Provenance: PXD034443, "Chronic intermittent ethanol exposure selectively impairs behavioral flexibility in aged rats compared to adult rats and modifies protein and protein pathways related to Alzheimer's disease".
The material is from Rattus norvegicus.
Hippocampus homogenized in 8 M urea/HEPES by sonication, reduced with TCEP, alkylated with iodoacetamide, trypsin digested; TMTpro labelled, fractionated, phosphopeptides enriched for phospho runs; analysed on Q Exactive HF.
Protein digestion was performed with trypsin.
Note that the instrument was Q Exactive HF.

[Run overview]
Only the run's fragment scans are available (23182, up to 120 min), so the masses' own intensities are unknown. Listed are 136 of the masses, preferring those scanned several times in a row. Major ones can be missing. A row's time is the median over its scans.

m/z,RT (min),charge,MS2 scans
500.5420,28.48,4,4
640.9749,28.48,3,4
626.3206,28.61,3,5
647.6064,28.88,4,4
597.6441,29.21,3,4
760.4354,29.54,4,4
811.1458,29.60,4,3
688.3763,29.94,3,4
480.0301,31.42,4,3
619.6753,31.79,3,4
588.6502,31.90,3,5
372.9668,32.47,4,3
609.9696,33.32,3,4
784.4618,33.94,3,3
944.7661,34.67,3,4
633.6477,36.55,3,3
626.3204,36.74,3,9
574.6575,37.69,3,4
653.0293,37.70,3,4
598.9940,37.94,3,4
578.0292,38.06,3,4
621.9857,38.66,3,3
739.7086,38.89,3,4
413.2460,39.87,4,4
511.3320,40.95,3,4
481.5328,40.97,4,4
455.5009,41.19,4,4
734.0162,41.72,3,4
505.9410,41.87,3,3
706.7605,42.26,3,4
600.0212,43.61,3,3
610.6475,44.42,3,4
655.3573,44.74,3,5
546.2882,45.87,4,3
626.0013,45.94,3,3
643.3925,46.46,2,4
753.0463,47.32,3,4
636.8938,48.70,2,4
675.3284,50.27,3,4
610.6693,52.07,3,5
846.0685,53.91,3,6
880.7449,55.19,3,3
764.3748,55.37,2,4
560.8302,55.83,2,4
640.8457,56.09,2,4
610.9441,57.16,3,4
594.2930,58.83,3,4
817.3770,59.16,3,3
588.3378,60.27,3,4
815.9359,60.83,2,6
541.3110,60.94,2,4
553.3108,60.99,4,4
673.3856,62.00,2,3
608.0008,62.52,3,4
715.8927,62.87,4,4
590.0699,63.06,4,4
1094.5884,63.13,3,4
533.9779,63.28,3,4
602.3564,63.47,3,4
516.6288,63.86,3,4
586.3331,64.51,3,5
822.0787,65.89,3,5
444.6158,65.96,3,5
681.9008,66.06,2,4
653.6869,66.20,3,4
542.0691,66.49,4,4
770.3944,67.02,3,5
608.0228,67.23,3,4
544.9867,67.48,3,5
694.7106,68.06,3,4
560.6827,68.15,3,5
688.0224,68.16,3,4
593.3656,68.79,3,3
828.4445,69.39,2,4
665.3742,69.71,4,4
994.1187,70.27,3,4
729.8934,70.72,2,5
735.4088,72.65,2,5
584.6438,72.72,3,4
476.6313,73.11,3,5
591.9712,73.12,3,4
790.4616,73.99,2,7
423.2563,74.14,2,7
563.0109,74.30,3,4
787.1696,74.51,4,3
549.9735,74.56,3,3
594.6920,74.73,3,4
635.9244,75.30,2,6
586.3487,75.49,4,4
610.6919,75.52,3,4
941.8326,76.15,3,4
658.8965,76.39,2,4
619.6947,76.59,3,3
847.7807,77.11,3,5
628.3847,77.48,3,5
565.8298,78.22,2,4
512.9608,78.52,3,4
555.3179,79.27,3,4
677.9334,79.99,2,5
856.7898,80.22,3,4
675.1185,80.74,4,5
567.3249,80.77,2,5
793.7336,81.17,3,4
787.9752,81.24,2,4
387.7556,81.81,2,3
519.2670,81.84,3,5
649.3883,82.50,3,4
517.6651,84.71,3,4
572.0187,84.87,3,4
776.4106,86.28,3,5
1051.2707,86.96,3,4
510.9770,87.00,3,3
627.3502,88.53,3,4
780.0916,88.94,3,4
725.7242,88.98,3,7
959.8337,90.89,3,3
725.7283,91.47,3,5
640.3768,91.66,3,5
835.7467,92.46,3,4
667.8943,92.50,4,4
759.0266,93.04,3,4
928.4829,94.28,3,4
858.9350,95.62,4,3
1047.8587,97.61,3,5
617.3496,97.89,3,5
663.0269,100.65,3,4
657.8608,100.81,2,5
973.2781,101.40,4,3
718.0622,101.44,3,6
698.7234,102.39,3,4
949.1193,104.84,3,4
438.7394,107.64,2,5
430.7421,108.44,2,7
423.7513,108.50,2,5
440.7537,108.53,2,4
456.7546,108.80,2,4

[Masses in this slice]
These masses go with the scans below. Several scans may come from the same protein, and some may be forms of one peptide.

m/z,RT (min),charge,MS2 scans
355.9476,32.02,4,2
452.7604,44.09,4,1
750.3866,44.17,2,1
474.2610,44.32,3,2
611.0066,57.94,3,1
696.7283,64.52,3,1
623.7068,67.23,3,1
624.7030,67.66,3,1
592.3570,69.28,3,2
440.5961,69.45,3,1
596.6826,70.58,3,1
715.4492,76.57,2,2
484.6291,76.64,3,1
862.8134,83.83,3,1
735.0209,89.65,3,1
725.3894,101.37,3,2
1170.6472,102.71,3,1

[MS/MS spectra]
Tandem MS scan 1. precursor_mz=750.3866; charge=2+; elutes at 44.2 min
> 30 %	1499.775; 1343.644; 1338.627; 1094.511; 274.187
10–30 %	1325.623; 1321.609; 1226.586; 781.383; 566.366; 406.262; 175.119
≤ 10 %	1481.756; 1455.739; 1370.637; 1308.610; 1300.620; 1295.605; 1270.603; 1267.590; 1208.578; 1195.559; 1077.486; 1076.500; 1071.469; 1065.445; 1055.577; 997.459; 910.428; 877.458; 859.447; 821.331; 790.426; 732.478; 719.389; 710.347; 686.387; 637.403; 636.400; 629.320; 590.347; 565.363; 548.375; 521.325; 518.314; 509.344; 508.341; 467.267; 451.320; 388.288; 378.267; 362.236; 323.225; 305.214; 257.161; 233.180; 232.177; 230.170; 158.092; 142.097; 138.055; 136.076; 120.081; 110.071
Ions assigned:
  175.119 y1+ +R
  274.187 y2+ +V
  710.347 y6+
  781.383 y7+ +A
  910.428 y8+ +E
  997.459 y9+ +S
  1094.511 y10+ +P
  406.262 b1+ +(tmtpro)-T
  590.347 b3+ +PS
  719.389 b4+ +E
  790.426 b5+ +A
  877.458 b6+ +S
  1226.586 b9+ +FSD
  158.092 y1-NH3+
  257.161 y2-NH3+
  1076.500 y10-H2O+
  1077.486 y10-NH3+
  859.447 b6-H2O+
  1208.578 b9-H2O+
  378.267 a1+
  1499.775 p+
  120.081 imm F
  305.214 tag ion
Peptide candidates:
1) (tmtpro)-TPSEASFSDVR: 0.99
Source protein: Conserved oligomeric Golgi complex subunit 3 (Cog3, A0ABK0LEZ8)

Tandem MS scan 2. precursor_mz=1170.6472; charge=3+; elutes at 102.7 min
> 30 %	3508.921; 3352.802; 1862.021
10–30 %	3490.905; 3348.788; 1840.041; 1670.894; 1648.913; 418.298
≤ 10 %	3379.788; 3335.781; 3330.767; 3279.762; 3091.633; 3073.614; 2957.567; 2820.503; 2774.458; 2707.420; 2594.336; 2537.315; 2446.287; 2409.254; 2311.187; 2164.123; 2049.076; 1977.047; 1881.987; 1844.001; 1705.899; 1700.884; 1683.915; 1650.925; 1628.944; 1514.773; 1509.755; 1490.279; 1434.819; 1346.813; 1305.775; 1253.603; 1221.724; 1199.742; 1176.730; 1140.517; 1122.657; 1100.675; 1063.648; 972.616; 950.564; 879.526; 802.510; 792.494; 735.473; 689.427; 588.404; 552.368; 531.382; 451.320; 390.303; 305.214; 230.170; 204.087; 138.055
Ions assigned:
  451.320 y1+ +K(tmtpro)
  552.368 y2+ +T
  689.427 y3+ +H
  802.510 y4+ +I
  972.616 y6+ +GI
  1100.675 y8+ +GA
  1199.742 y9+ +V
  1346.813 y10+ +F
  1628.944 y13+ +PAN
  1840.041 y15+ +PN
  1977.047 y16+ +D(na)
  1490.279 y26++
  418.298 b1+ +(tmtpro)-I
  531.382 b2+ +I
  588.404 b3+ +G
  735.473 b4+ +F
  792.494 b5+ +G
  879.526 b6+ +S
  950.564 b7+ +A
  1063.648 b8+ +L
  1176.730 b9+ +L
  1305.775 b10+ +E
  1434.819 b11+ +E
  1670.894 b13+ +VD(na)
  1881.987 b15+ +PN
  2164.123 b18+ +PAN
  2311.187 b19+ +F
  390.303 a1+
  305.214 tag ion
Peptide candidates:
1) (tmtpro)-IIGFGSALLEEVDPNPANFVGAGIIHTK(tmtpro) with a sodium ion in place of a proton (+21.982 Da); the site is not settled: 0.90
Source protein: AP-2 complex subunit alpha-2 (Ap2a2, P18484)

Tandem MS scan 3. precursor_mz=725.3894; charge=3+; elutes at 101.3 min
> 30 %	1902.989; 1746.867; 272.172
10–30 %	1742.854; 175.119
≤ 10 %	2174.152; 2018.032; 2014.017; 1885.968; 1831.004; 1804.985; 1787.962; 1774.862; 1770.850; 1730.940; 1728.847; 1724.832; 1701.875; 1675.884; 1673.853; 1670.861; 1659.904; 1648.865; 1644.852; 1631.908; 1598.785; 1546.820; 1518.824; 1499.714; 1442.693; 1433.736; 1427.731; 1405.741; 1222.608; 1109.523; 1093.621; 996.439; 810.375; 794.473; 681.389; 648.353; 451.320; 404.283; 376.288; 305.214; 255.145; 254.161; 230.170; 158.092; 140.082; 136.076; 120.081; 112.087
Ions assigned:
  175.119 y1+ +R
  272.172 y2+ +P
  404.283 b1+ +(tmtpro)-V
  681.389 b4+ +GGY
  794.473 b5+ +I
  1433.736 b11+
  1546.820 b12+ +L
  1659.904 b13+ +I
  1730.940 b14+ +A
  1787.962 b15+ +G
  1902.989 b16+ +D
  158.092 y1-NH3+
  254.161 y2-H2O+
  255.145 y2-NH3+
  1885.968 b16-NH3+
  376.288 a1+
  1405.741 a11+
  1518.824 a12+
  1631.908 a13+
  2174.152 p+
  112.087 imm R-NH3
  120.081 imm F
  136.076 imm Y
  305.214 tag ion
Peptide candidates:
1) (tmtpro)-VGGYILGEFGNLIAGDPR with a sodium ion in place of a proton (+21.982 Da) (unlocalised): 0.90
Source protein: AP-2 complex subunit alpha-2 (Ap2a2, P18484)

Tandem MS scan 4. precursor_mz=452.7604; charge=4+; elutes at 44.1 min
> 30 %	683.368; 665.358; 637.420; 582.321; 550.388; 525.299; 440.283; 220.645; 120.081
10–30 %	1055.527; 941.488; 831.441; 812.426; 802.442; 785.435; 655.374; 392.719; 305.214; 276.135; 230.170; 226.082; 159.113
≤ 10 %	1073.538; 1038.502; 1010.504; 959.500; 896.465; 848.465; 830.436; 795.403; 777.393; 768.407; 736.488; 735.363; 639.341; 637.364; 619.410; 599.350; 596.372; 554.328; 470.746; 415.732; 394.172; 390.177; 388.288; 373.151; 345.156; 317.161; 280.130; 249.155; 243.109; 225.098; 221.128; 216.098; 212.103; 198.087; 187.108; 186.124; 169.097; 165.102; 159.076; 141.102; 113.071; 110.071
Ions assigned:
  550.388 y2+ +VK(tmtpro)
  637.420 y3+ +S
  736.488 y4+ +V
  525.299 b2+ +(tmtpro)-YG
  582.321 b3+ +G
  683.368 b4+ +T
  830.436 b5+ +F
  619.410 y3-H2O+
  665.358 b4-H2O+
  812.426 b5-H2O+
  440.283 a1+
  554.328 a3+
  655.374 a4+
  802.442 a5+
  159.076 internal GT
  159.113 internal VS-CO
  169.097 internal VS-H2O
  187.108 internal VS
  198.087 internal GGT-H2O
  216.098 internal GGT
  243.109 internal QN
  276.135 internal FQ
  390.177 internal FQN
  120.081 imm F
  305.214 tag ion
Peptide candidates:
1) (tmtpro)-YGGTFQNVSVK(tmtpro): 0.99
Source protein: AP-2 complex subunit alpha-2 (Ap2a2, P18484)

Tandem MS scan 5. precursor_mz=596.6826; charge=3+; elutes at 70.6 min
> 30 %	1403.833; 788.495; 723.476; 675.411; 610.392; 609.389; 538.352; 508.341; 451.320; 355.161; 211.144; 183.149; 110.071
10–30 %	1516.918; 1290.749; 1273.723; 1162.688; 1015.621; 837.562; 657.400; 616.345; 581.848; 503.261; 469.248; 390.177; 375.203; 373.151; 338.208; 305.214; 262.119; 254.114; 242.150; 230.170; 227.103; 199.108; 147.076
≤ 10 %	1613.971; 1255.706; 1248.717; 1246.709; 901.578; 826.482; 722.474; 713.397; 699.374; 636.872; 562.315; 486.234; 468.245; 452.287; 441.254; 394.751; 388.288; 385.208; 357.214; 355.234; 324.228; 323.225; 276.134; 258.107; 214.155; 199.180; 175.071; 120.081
Ions assigned:
  451.320 y1+ +K(tmtpro)
  538.352 y2+ +S
  675.411 y3+ +H
  338.208 y3++
  788.495 y4+ +L
  394.751 y4++
  901.578 y5+ +L
  1015.621 y6+ +N
  1162.688 y7+ +F
  581.848 y7++
  1290.749 y8+ +Q
  1403.833 y9+ +I
  1516.918 y10+ +L
  1613.971 y11+ +P
  175.071 b2+ +SS
  385.208 b4+ +PL
  657.400 y3-H2O+
  1273.723 y8-NH3+
  636.872 y8-H2O++
  254.114 b3-H2O+
  147.076 a2+
  357.214 a4+
  183.149 internal PL-CO
  211.144 internal PL
  214.155 internal IQ-CO
  242.150 internal IQ
  262.119 internal FN
  276.134 internal QF
  324.228 internal PLI
  355.234 internal LIQ
  375.203 internal FNL
  390.177 internal QFN
  452.287 internal PLIQ
  503.261 internal IQFN
  713.397 internal PLIQFN
  110.071 imm H
  120.081 imm F
  305.214 tag ion
Peptide candidates:
1) SSPLIQFNLLHSK(tmtpro): 0.99
Source protein: AP-2 complex subunit alpha-2 (Ap2a2, P18484)

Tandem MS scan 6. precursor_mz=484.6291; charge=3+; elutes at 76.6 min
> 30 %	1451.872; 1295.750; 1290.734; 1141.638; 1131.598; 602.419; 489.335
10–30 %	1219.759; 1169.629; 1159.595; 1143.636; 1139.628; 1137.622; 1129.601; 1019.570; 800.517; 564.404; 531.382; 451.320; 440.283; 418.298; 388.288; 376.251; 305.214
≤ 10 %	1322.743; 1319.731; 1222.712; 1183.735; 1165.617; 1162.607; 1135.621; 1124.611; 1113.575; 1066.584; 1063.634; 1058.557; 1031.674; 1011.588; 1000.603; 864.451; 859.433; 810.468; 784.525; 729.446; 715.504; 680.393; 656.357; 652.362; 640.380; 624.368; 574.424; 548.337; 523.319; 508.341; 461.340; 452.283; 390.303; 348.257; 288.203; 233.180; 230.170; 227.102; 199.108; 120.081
Ions assigned: none
Peptide candidates: none found

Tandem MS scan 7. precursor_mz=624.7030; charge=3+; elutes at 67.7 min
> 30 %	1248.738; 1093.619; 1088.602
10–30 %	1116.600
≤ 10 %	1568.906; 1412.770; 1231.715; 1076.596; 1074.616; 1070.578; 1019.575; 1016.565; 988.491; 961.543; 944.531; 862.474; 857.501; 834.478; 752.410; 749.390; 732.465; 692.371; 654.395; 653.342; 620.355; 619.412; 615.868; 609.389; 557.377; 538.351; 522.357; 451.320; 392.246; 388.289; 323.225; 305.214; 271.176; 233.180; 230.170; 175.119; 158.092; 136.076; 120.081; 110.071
Ions assigned:
  451.320 y1+ +K(tmtpro)
  522.357 y2+ +A
  619.412 y3+ +P
  392.246 b1+ +(tmtpro)-S
  653.342 b4+ +SSS
  752.410 b5+ +V
  305.214 tag ion
Peptide candidates:
1) (tmtpro)-SSSSVLSSLTPAK(tmtpro): 0.90
Source protein: Metastasis-associated protein MTA1 (Mta1, Q62599)

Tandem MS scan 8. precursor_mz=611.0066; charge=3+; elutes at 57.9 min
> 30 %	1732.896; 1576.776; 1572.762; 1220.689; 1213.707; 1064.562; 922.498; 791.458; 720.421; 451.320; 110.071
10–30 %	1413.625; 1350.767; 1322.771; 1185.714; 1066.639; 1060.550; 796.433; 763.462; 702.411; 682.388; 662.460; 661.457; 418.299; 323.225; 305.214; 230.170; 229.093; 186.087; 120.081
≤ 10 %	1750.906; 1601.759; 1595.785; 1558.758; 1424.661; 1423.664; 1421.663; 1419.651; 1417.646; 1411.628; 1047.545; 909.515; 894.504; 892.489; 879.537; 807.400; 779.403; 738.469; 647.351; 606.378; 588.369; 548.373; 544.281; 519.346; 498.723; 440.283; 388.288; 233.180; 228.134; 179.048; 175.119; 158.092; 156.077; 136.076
Ions assigned:
  451.320 y1+ +K(tmtpro)
  682.388 y3+ +AC(cam)
  796.433 y4+ +N
  909.515 y5+ +I
  418.299 b1+ +(tmtpro)-I
  519.346 b2+ +T
  606.378 b3+ +S
  720.421 b4+ +N
  791.458 b5+ +A
  922.498 b6+ +M
  779.403 y4-NH3+
  892.489 y5-NH3+
  588.369 b3-H2O+
  702.411 b4-H2O+
  763.462 a5+
  894.504 a6+
  305.214 tag ion
Peptide candidates:
1) (tmtpro)-ITSNAMINAC(cam)K(tmtpro): 0.99
Source protein: Oxysterol-binding protein (Osbp2, D3ZHG4)

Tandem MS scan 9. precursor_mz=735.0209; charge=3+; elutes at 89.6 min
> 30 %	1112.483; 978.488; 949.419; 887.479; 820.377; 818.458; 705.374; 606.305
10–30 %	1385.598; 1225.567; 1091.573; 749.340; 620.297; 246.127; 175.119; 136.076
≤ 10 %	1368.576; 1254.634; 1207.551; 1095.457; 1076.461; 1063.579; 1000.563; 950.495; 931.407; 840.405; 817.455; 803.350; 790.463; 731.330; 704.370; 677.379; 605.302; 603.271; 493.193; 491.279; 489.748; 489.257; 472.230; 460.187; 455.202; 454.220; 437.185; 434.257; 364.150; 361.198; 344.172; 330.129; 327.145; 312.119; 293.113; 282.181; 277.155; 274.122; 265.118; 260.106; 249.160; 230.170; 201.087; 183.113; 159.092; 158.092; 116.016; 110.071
Ions assigned:
  175.119 y1+ +R
  361.198 y2+ +W
  489.257 y3+ +Q
  620.297 y4+ +M
  749.340 y5+ +E
  820.377 y6+ +A
  949.419 y7+ +E
  1112.483 y8+ +Y
  1225.567 y9+ +I
  1385.598 y10+ +C(cam)
  434.257 b1+ +(tmtpro)-E
  491.279 b2+ +G
  606.305 b3+ +D
  705.374 b4+ +V
  818.458 b5+ +I
  978.488 b6+ +C(cam)
  1091.573 b7+ +I
  1254.634 b8+ +Y
  158.092 y1-NH3+
  344.172 y2-NH3+
  472.230 y3-NH3+
  603.271 y4-NH3+
  731.330 y5-H2O+
  803.350 y6-NH3+
  931.407 y7-H2O+
  1095.457 y8-NH3+
  1207.551 y9-H2O+
  1368.576 y10-NH3+
  677.379 a4+
  790.463 a5+
  950.495 a6+
  1063.579 a7+
  201.087 internal EA
  246.127 internal IC(cam)-CO
  249.160 internal IY-CO
  260.106 internal MQ
  265.118 internal YE-CO
  274.122 internal IC(cam)
  277.155 internal IY
  293.113 internal YE
  312.119 internal EAE-H2O
  330.129 internal EAE
  364.150 internal YEA
  437.185 internal C(cam)IY
  460.187 internal AEMQ
  493.193 internal YEAE
  136.076 imm Y
  159.092 imm W
Peptide candidates:
1) (tmtpro)-EGDVIC(cam)IYEAEMQWR: 0.99
Source protein: NADH dehydrogenase [ubiquinone] 1 beta subcomplex subunit 10 (Ndufb10, A6HCX0)

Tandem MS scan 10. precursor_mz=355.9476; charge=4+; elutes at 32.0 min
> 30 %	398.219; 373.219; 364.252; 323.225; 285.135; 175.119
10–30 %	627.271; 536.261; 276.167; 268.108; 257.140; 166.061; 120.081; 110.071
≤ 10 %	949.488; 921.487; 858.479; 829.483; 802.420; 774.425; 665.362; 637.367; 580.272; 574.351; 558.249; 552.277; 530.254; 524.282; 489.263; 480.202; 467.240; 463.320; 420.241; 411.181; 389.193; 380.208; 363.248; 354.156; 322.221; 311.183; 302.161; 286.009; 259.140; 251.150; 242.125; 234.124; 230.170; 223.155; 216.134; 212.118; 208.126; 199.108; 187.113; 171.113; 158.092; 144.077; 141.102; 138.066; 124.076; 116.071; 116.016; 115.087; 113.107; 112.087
Ions assigned:
  175.119 y1+ +R
  276.167 y2+ +T
  373.219 y3+ +P
  187.113 y3++
  949.488 b5+
  158.092 y1-NH3+
  259.140 y2-NH3+
  921.487 a5+
  411.181 internal HLC(cam)
  110.071 imm H
  112.087 imm R-NH3
  120.081 imm F
Peptide candidates:
1) (tmtpro)-FHLC(cam)SVPTR: 0.90
Source protein: AP-2 complex subunit alpha-2 (Ap2a2, P18484)

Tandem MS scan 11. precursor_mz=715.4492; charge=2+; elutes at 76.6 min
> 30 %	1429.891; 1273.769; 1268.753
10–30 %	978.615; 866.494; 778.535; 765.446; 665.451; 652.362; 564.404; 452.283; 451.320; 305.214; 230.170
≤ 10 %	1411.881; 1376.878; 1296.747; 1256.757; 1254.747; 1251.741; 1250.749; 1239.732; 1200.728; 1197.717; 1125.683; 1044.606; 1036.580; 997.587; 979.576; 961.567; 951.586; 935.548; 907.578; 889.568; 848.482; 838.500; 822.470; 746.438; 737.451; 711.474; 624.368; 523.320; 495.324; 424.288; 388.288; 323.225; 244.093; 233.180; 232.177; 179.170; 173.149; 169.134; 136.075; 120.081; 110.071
Ions assigned:
  451.320 y1+ +K(tmtpro)
  564.404 y2+ +L
  665.451 y3+ +T
  778.535 y4+ +L
  907.578 y5+ +E
  978.615 y6+ +A
  452.283 b1+ +(tmtpro)-F
  523.320 b2+ +A
  652.362 b3+ +E
  765.446 b4+ +L
  866.494 b5+ +T
  979.576 b6+ +L
  889.568 y5-H2O+
  848.482 b5-H2O+
  961.567 b6-H2O+
  424.288 a1+
  495.324 a2+
  624.368 a3+
  737.451 a4+
  838.500 a5+
  951.586 a6+
  1429.891 p+
  120.081 imm F
  305.214 tag ion
Peptide candidates:
1) (tmtpro)-FAELTLK(tmtpro): 0.99
Source protein: Cytosolic 10-formyltetrahydrofolate dehydrogenase (Aldh1l1, P28037)

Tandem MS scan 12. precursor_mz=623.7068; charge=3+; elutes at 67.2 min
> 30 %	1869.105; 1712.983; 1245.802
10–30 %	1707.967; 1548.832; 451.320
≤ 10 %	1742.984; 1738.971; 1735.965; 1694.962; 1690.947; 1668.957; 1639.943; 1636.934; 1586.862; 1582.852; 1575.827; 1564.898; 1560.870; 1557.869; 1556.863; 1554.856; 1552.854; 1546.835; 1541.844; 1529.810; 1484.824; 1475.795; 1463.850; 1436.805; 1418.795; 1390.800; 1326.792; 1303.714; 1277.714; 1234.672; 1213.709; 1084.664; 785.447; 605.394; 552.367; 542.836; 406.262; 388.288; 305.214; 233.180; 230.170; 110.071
Ions assigned: none
Peptide candidates: unassigned

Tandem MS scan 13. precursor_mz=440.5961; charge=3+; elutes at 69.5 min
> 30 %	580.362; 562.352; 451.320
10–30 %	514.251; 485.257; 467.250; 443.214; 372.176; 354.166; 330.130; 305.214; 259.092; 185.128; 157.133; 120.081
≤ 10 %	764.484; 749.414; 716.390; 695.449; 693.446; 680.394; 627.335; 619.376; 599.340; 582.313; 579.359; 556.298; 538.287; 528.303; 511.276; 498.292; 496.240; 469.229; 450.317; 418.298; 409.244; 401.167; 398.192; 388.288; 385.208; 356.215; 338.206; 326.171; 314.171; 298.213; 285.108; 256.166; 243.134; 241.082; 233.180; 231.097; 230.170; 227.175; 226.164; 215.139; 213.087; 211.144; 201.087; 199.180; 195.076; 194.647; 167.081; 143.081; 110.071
Ions assigned:
  451.320 y1+ +K(tmtpro)
  226.164 y1++
  580.362 y2+ +E
  693.446 y3+ +L
  764.484 y4+ +A
  259.092 b2+ +EE
  372.176 b3+ +I
  485.257 b4+ +L
  556.298 b5+ +A
  627.335 b6+ +A
  562.352 y2-H2O+
  241.082 b2-H2O+
  354.166 b3-H2O+
  467.250 b4-H2O+
  538.287 b5-H2O+
  231.097 a2+
  528.303 a5+
  599.340 a6+
  143.081 internal AA
  157.133 internal LA-CO
  185.128 internal LA
  199.180 internal IL-CO
  215.139 internal EI-CO
  227.175 internal IL
  243.134 internal EI
  256.166 internal LAA
  298.213 internal ILA
  314.171 internal ALE
  338.206 internal EIL-H2O
  356.215 internal EIL
  385.208 internal AALE
  305.214 tag ion
Peptide candidates:
1) EEILAALEK(tmtpro): 0.99
Source protein: Prosaposin (Psap, P10960)

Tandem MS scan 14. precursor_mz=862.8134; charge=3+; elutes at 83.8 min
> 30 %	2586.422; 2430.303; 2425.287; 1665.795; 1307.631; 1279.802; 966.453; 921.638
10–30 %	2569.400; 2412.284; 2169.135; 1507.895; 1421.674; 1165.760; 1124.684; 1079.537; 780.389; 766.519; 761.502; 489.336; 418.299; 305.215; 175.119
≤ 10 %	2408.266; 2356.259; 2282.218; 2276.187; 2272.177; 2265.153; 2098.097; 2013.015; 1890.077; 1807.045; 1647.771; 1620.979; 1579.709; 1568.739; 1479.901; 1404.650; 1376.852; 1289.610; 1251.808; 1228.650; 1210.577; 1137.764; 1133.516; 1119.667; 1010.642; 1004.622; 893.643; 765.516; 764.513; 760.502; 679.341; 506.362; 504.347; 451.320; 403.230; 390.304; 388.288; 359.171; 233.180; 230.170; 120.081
Ions assigned:
  175.119 y1+ +R
  403.230 y3+ +LD
  679.341 y5+ +FE
  780.389 y6+ +T
  966.453 y8+ +GE
  1079.537 y9+ +L
  1210.577 y10+ +M
  1307.631 y11+ +P
  1421.674 y12+ +N
  1568.739 y13+ +F
  1665.795 y14+ +P
  2098.097 y15+ +K(tmtpro)
  2169.135 y16+ +A
  418.299 b1+ +(tmtpro)-I
  489.336 b2+ +A
  921.638 b3+ +K(tmtpro)
  1165.760 b5+ +PF
  1279.802 b6+ +N
  1376.852 b7+ +P
  1507.895 b8+ +M
  1620.979 b9+ +L
  1807.045 b11+ +GE
  1289.610 y11-H2O+
  1404.650 y12-NH3+
  1647.771 y14-H2O+
  1890.077 b12-H2O+
  390.304 a1+
  893.643 a3+
  1137.764 a5+
  1251.808 a6+
  1479.901 a8+
  2586.422 p+
  359.171 internal PFN
  504.347 internal AK(tmtpro)
  120.081 imm F
  305.215 tag ion
Peptide candidates:
1) (tmtpro)-IAK(tmtpro)PFNPMLGETFELDR: 0.99
Source protein: Oxysterol-binding protein (Osbp2, D3ZHG4)

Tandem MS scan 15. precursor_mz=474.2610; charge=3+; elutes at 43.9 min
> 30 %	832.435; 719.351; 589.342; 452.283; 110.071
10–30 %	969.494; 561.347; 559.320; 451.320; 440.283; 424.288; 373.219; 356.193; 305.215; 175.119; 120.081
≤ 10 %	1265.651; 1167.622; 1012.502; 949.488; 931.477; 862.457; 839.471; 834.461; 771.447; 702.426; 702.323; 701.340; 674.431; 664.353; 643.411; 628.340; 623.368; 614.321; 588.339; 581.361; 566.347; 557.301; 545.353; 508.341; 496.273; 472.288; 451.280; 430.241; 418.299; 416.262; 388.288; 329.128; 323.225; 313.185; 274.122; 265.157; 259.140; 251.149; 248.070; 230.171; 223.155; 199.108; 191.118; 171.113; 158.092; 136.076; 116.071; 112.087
Same neutral mass as scan 10, in a different charge state, but 12 min later. The peaks in common include scan 10's b5+, y1+ and y3+.
Ions assigned:
  175.119 y1+ +R
  373.219 y3+ +PT
  472.288 y4+ +V
  559.320 y5+ +S
  719.351 y6+ +C(cam)
  832.435 y7+ +L
  969.494 y8+ +H
  452.283 b1+ +(tmtpro)-F
  589.342 b2+ +H
  702.426 b3+ +L
  862.457 b4+ +C(cam)
  949.488 b5+ +S
  158.092 y1-NH3+
  259.140 y2-NH3+
  356.193 y3-NH3+
  701.340 y6-H2O+
  702.323 y6-NH3+
  931.477 b5-H2O+
  424.288 a1+
  561.347 a2+
  674.431 a3+
  834.461 a4+
  171.113 internal PT-CO
  199.108 internal PT
  223.155 internal HL-CO
  248.070 internal C(cam)S
  251.149 internal HL
  274.122 internal LC(cam)
  110.071 imm H
  112.087 imm R-NH3
  120.081 imm F
  305.215 tag ion
Peptide candidates:
1) (tmtpro)-FHLC(cam)SVPTR: 0.99
Source protein: AP-2 complex subunit alpha-2 (Ap2a2, P18484)

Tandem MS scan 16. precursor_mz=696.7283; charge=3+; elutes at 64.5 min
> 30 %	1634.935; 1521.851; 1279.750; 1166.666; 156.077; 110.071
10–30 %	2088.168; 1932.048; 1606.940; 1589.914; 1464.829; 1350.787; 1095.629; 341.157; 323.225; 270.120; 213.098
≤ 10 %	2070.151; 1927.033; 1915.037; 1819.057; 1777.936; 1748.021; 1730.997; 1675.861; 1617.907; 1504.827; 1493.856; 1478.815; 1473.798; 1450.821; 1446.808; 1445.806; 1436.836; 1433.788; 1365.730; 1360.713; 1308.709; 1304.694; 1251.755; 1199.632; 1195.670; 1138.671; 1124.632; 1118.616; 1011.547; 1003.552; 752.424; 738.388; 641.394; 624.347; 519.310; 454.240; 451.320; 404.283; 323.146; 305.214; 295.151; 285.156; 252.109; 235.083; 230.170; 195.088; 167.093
Ions assigned: none
Peptide candidates: not identified

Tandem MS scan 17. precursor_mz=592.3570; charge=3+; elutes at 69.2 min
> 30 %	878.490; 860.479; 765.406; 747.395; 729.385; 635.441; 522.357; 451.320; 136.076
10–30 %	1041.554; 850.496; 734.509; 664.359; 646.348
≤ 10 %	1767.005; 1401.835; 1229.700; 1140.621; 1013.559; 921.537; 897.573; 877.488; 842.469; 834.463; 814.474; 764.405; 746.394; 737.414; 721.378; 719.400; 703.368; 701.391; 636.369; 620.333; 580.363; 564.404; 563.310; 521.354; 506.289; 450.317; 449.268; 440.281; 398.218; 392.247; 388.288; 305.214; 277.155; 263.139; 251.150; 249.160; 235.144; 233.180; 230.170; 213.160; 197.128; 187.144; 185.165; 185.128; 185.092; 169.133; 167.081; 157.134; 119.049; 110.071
Ions assigned:
  451.320 y1+ +K(tmtpro)
  522.357 y2+ +A
  635.441 y3+ +L
  734.509 y4+ +V
  897.573 y5+ +Y
  392.247 b1+ +(tmtpro)-S
  449.268 b2+ +G
  506.289 b3+ +G
  563.310 b4+ +G
  664.359 b5+ +T
  765.406 b6+ +T
  878.490 b7+ +L
  1041.554 b8+ +Y
  1140.621 b9+ +V
  646.348 b5-H2O+
  747.395 b6-H2O+
  860.479 b7-H2O+
  737.414 a6+
  850.496 a7+
  1013.559 a8+
  157.134 internal LA-CO
  185.128 internal LA
  185.165 internal VL-CO
  213.160 internal VL
  235.144 internal YV-CO
  249.160 internal LY-CO
  263.139 internal YV
  277.155 internal LY
  136.076 imm Y
  305.214 tag ion
Peptide candidates:
1) (tmtpro)-SGGGTTLYVLAK(tmtpro): 0.99
Source protein: Tyrosine-protein phosphatase non-receptor type substrate 1 (Sirpa, P97710)

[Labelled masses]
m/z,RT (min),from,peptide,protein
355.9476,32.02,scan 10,(tmtpro)-FHLC(cam)SVPTR,Ap2a2
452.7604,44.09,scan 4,(tmtpro)-YGGTFQNVSVK(tmtpro),Ap2a2
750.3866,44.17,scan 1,(tmtpro)-TPSEASFSDVR,Cog3
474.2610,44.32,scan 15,(tmtpro)-FHLC(cam)SVPTR,Ap2a2
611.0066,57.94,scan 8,(tmtpro)-ITSNAMINAC(cam)K(tmtpro),Osbp2
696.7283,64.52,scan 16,unassigned,-
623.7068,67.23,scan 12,unassigned,-
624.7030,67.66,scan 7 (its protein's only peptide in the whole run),(tmtpro)-SSSSVLSSLTPAK(tmtpro),Mta1 (rests on one peptide)
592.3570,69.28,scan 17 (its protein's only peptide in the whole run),(tmtpro)-SGGGTTLYVLAK(tmtpro),Sirpa (rests on one peptide)
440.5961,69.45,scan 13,EEILAALEK(tmtpro),Psap
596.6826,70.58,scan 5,SSPLIQFNLLHSK(tmtpro),Ap2a2
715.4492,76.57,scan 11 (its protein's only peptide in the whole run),(tmtpro)-FAELTLK(tmtpro),Aldh1l1 (rests on one peptide)
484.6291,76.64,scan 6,unassigned,-
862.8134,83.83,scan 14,(tmtpro)-IAK(tmtpro)PFNPMLGETFELDR,Osbp2
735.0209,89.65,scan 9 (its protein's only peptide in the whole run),(tmtpro)-EGDVIC(cam)IYEAEMQWR,Ndufb10 (rests on one peptide)
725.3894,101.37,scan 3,"(tmtpro)-VGGYILGEFGNLIAGDPR plus a sodium ion in place of a proton (+21.982 Da), site not determined",Ap2a2
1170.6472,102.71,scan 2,"(tmtpro)-IIGFGSALLEEVDPNPANFVGAGIIHTK(tmtpro) plus a sodium ion in place of a proton (+21.982 Da), site not determined",Ap2a2

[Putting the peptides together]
- Scans 2, 3, 4, 5, 10 and 15: 5 peptides of AP-2 complex subunit alpha-2 (Ap2a2, P18484). These scans cover residues 498-537, 807-817 and 869-896 of its 938 residues.
- Scans 8 and 14: 2 peptides of Oxysterol-binding protein (Osbp2, D3ZHG4). These scans cover residues 348-358 and 631-647 of its 947 residues.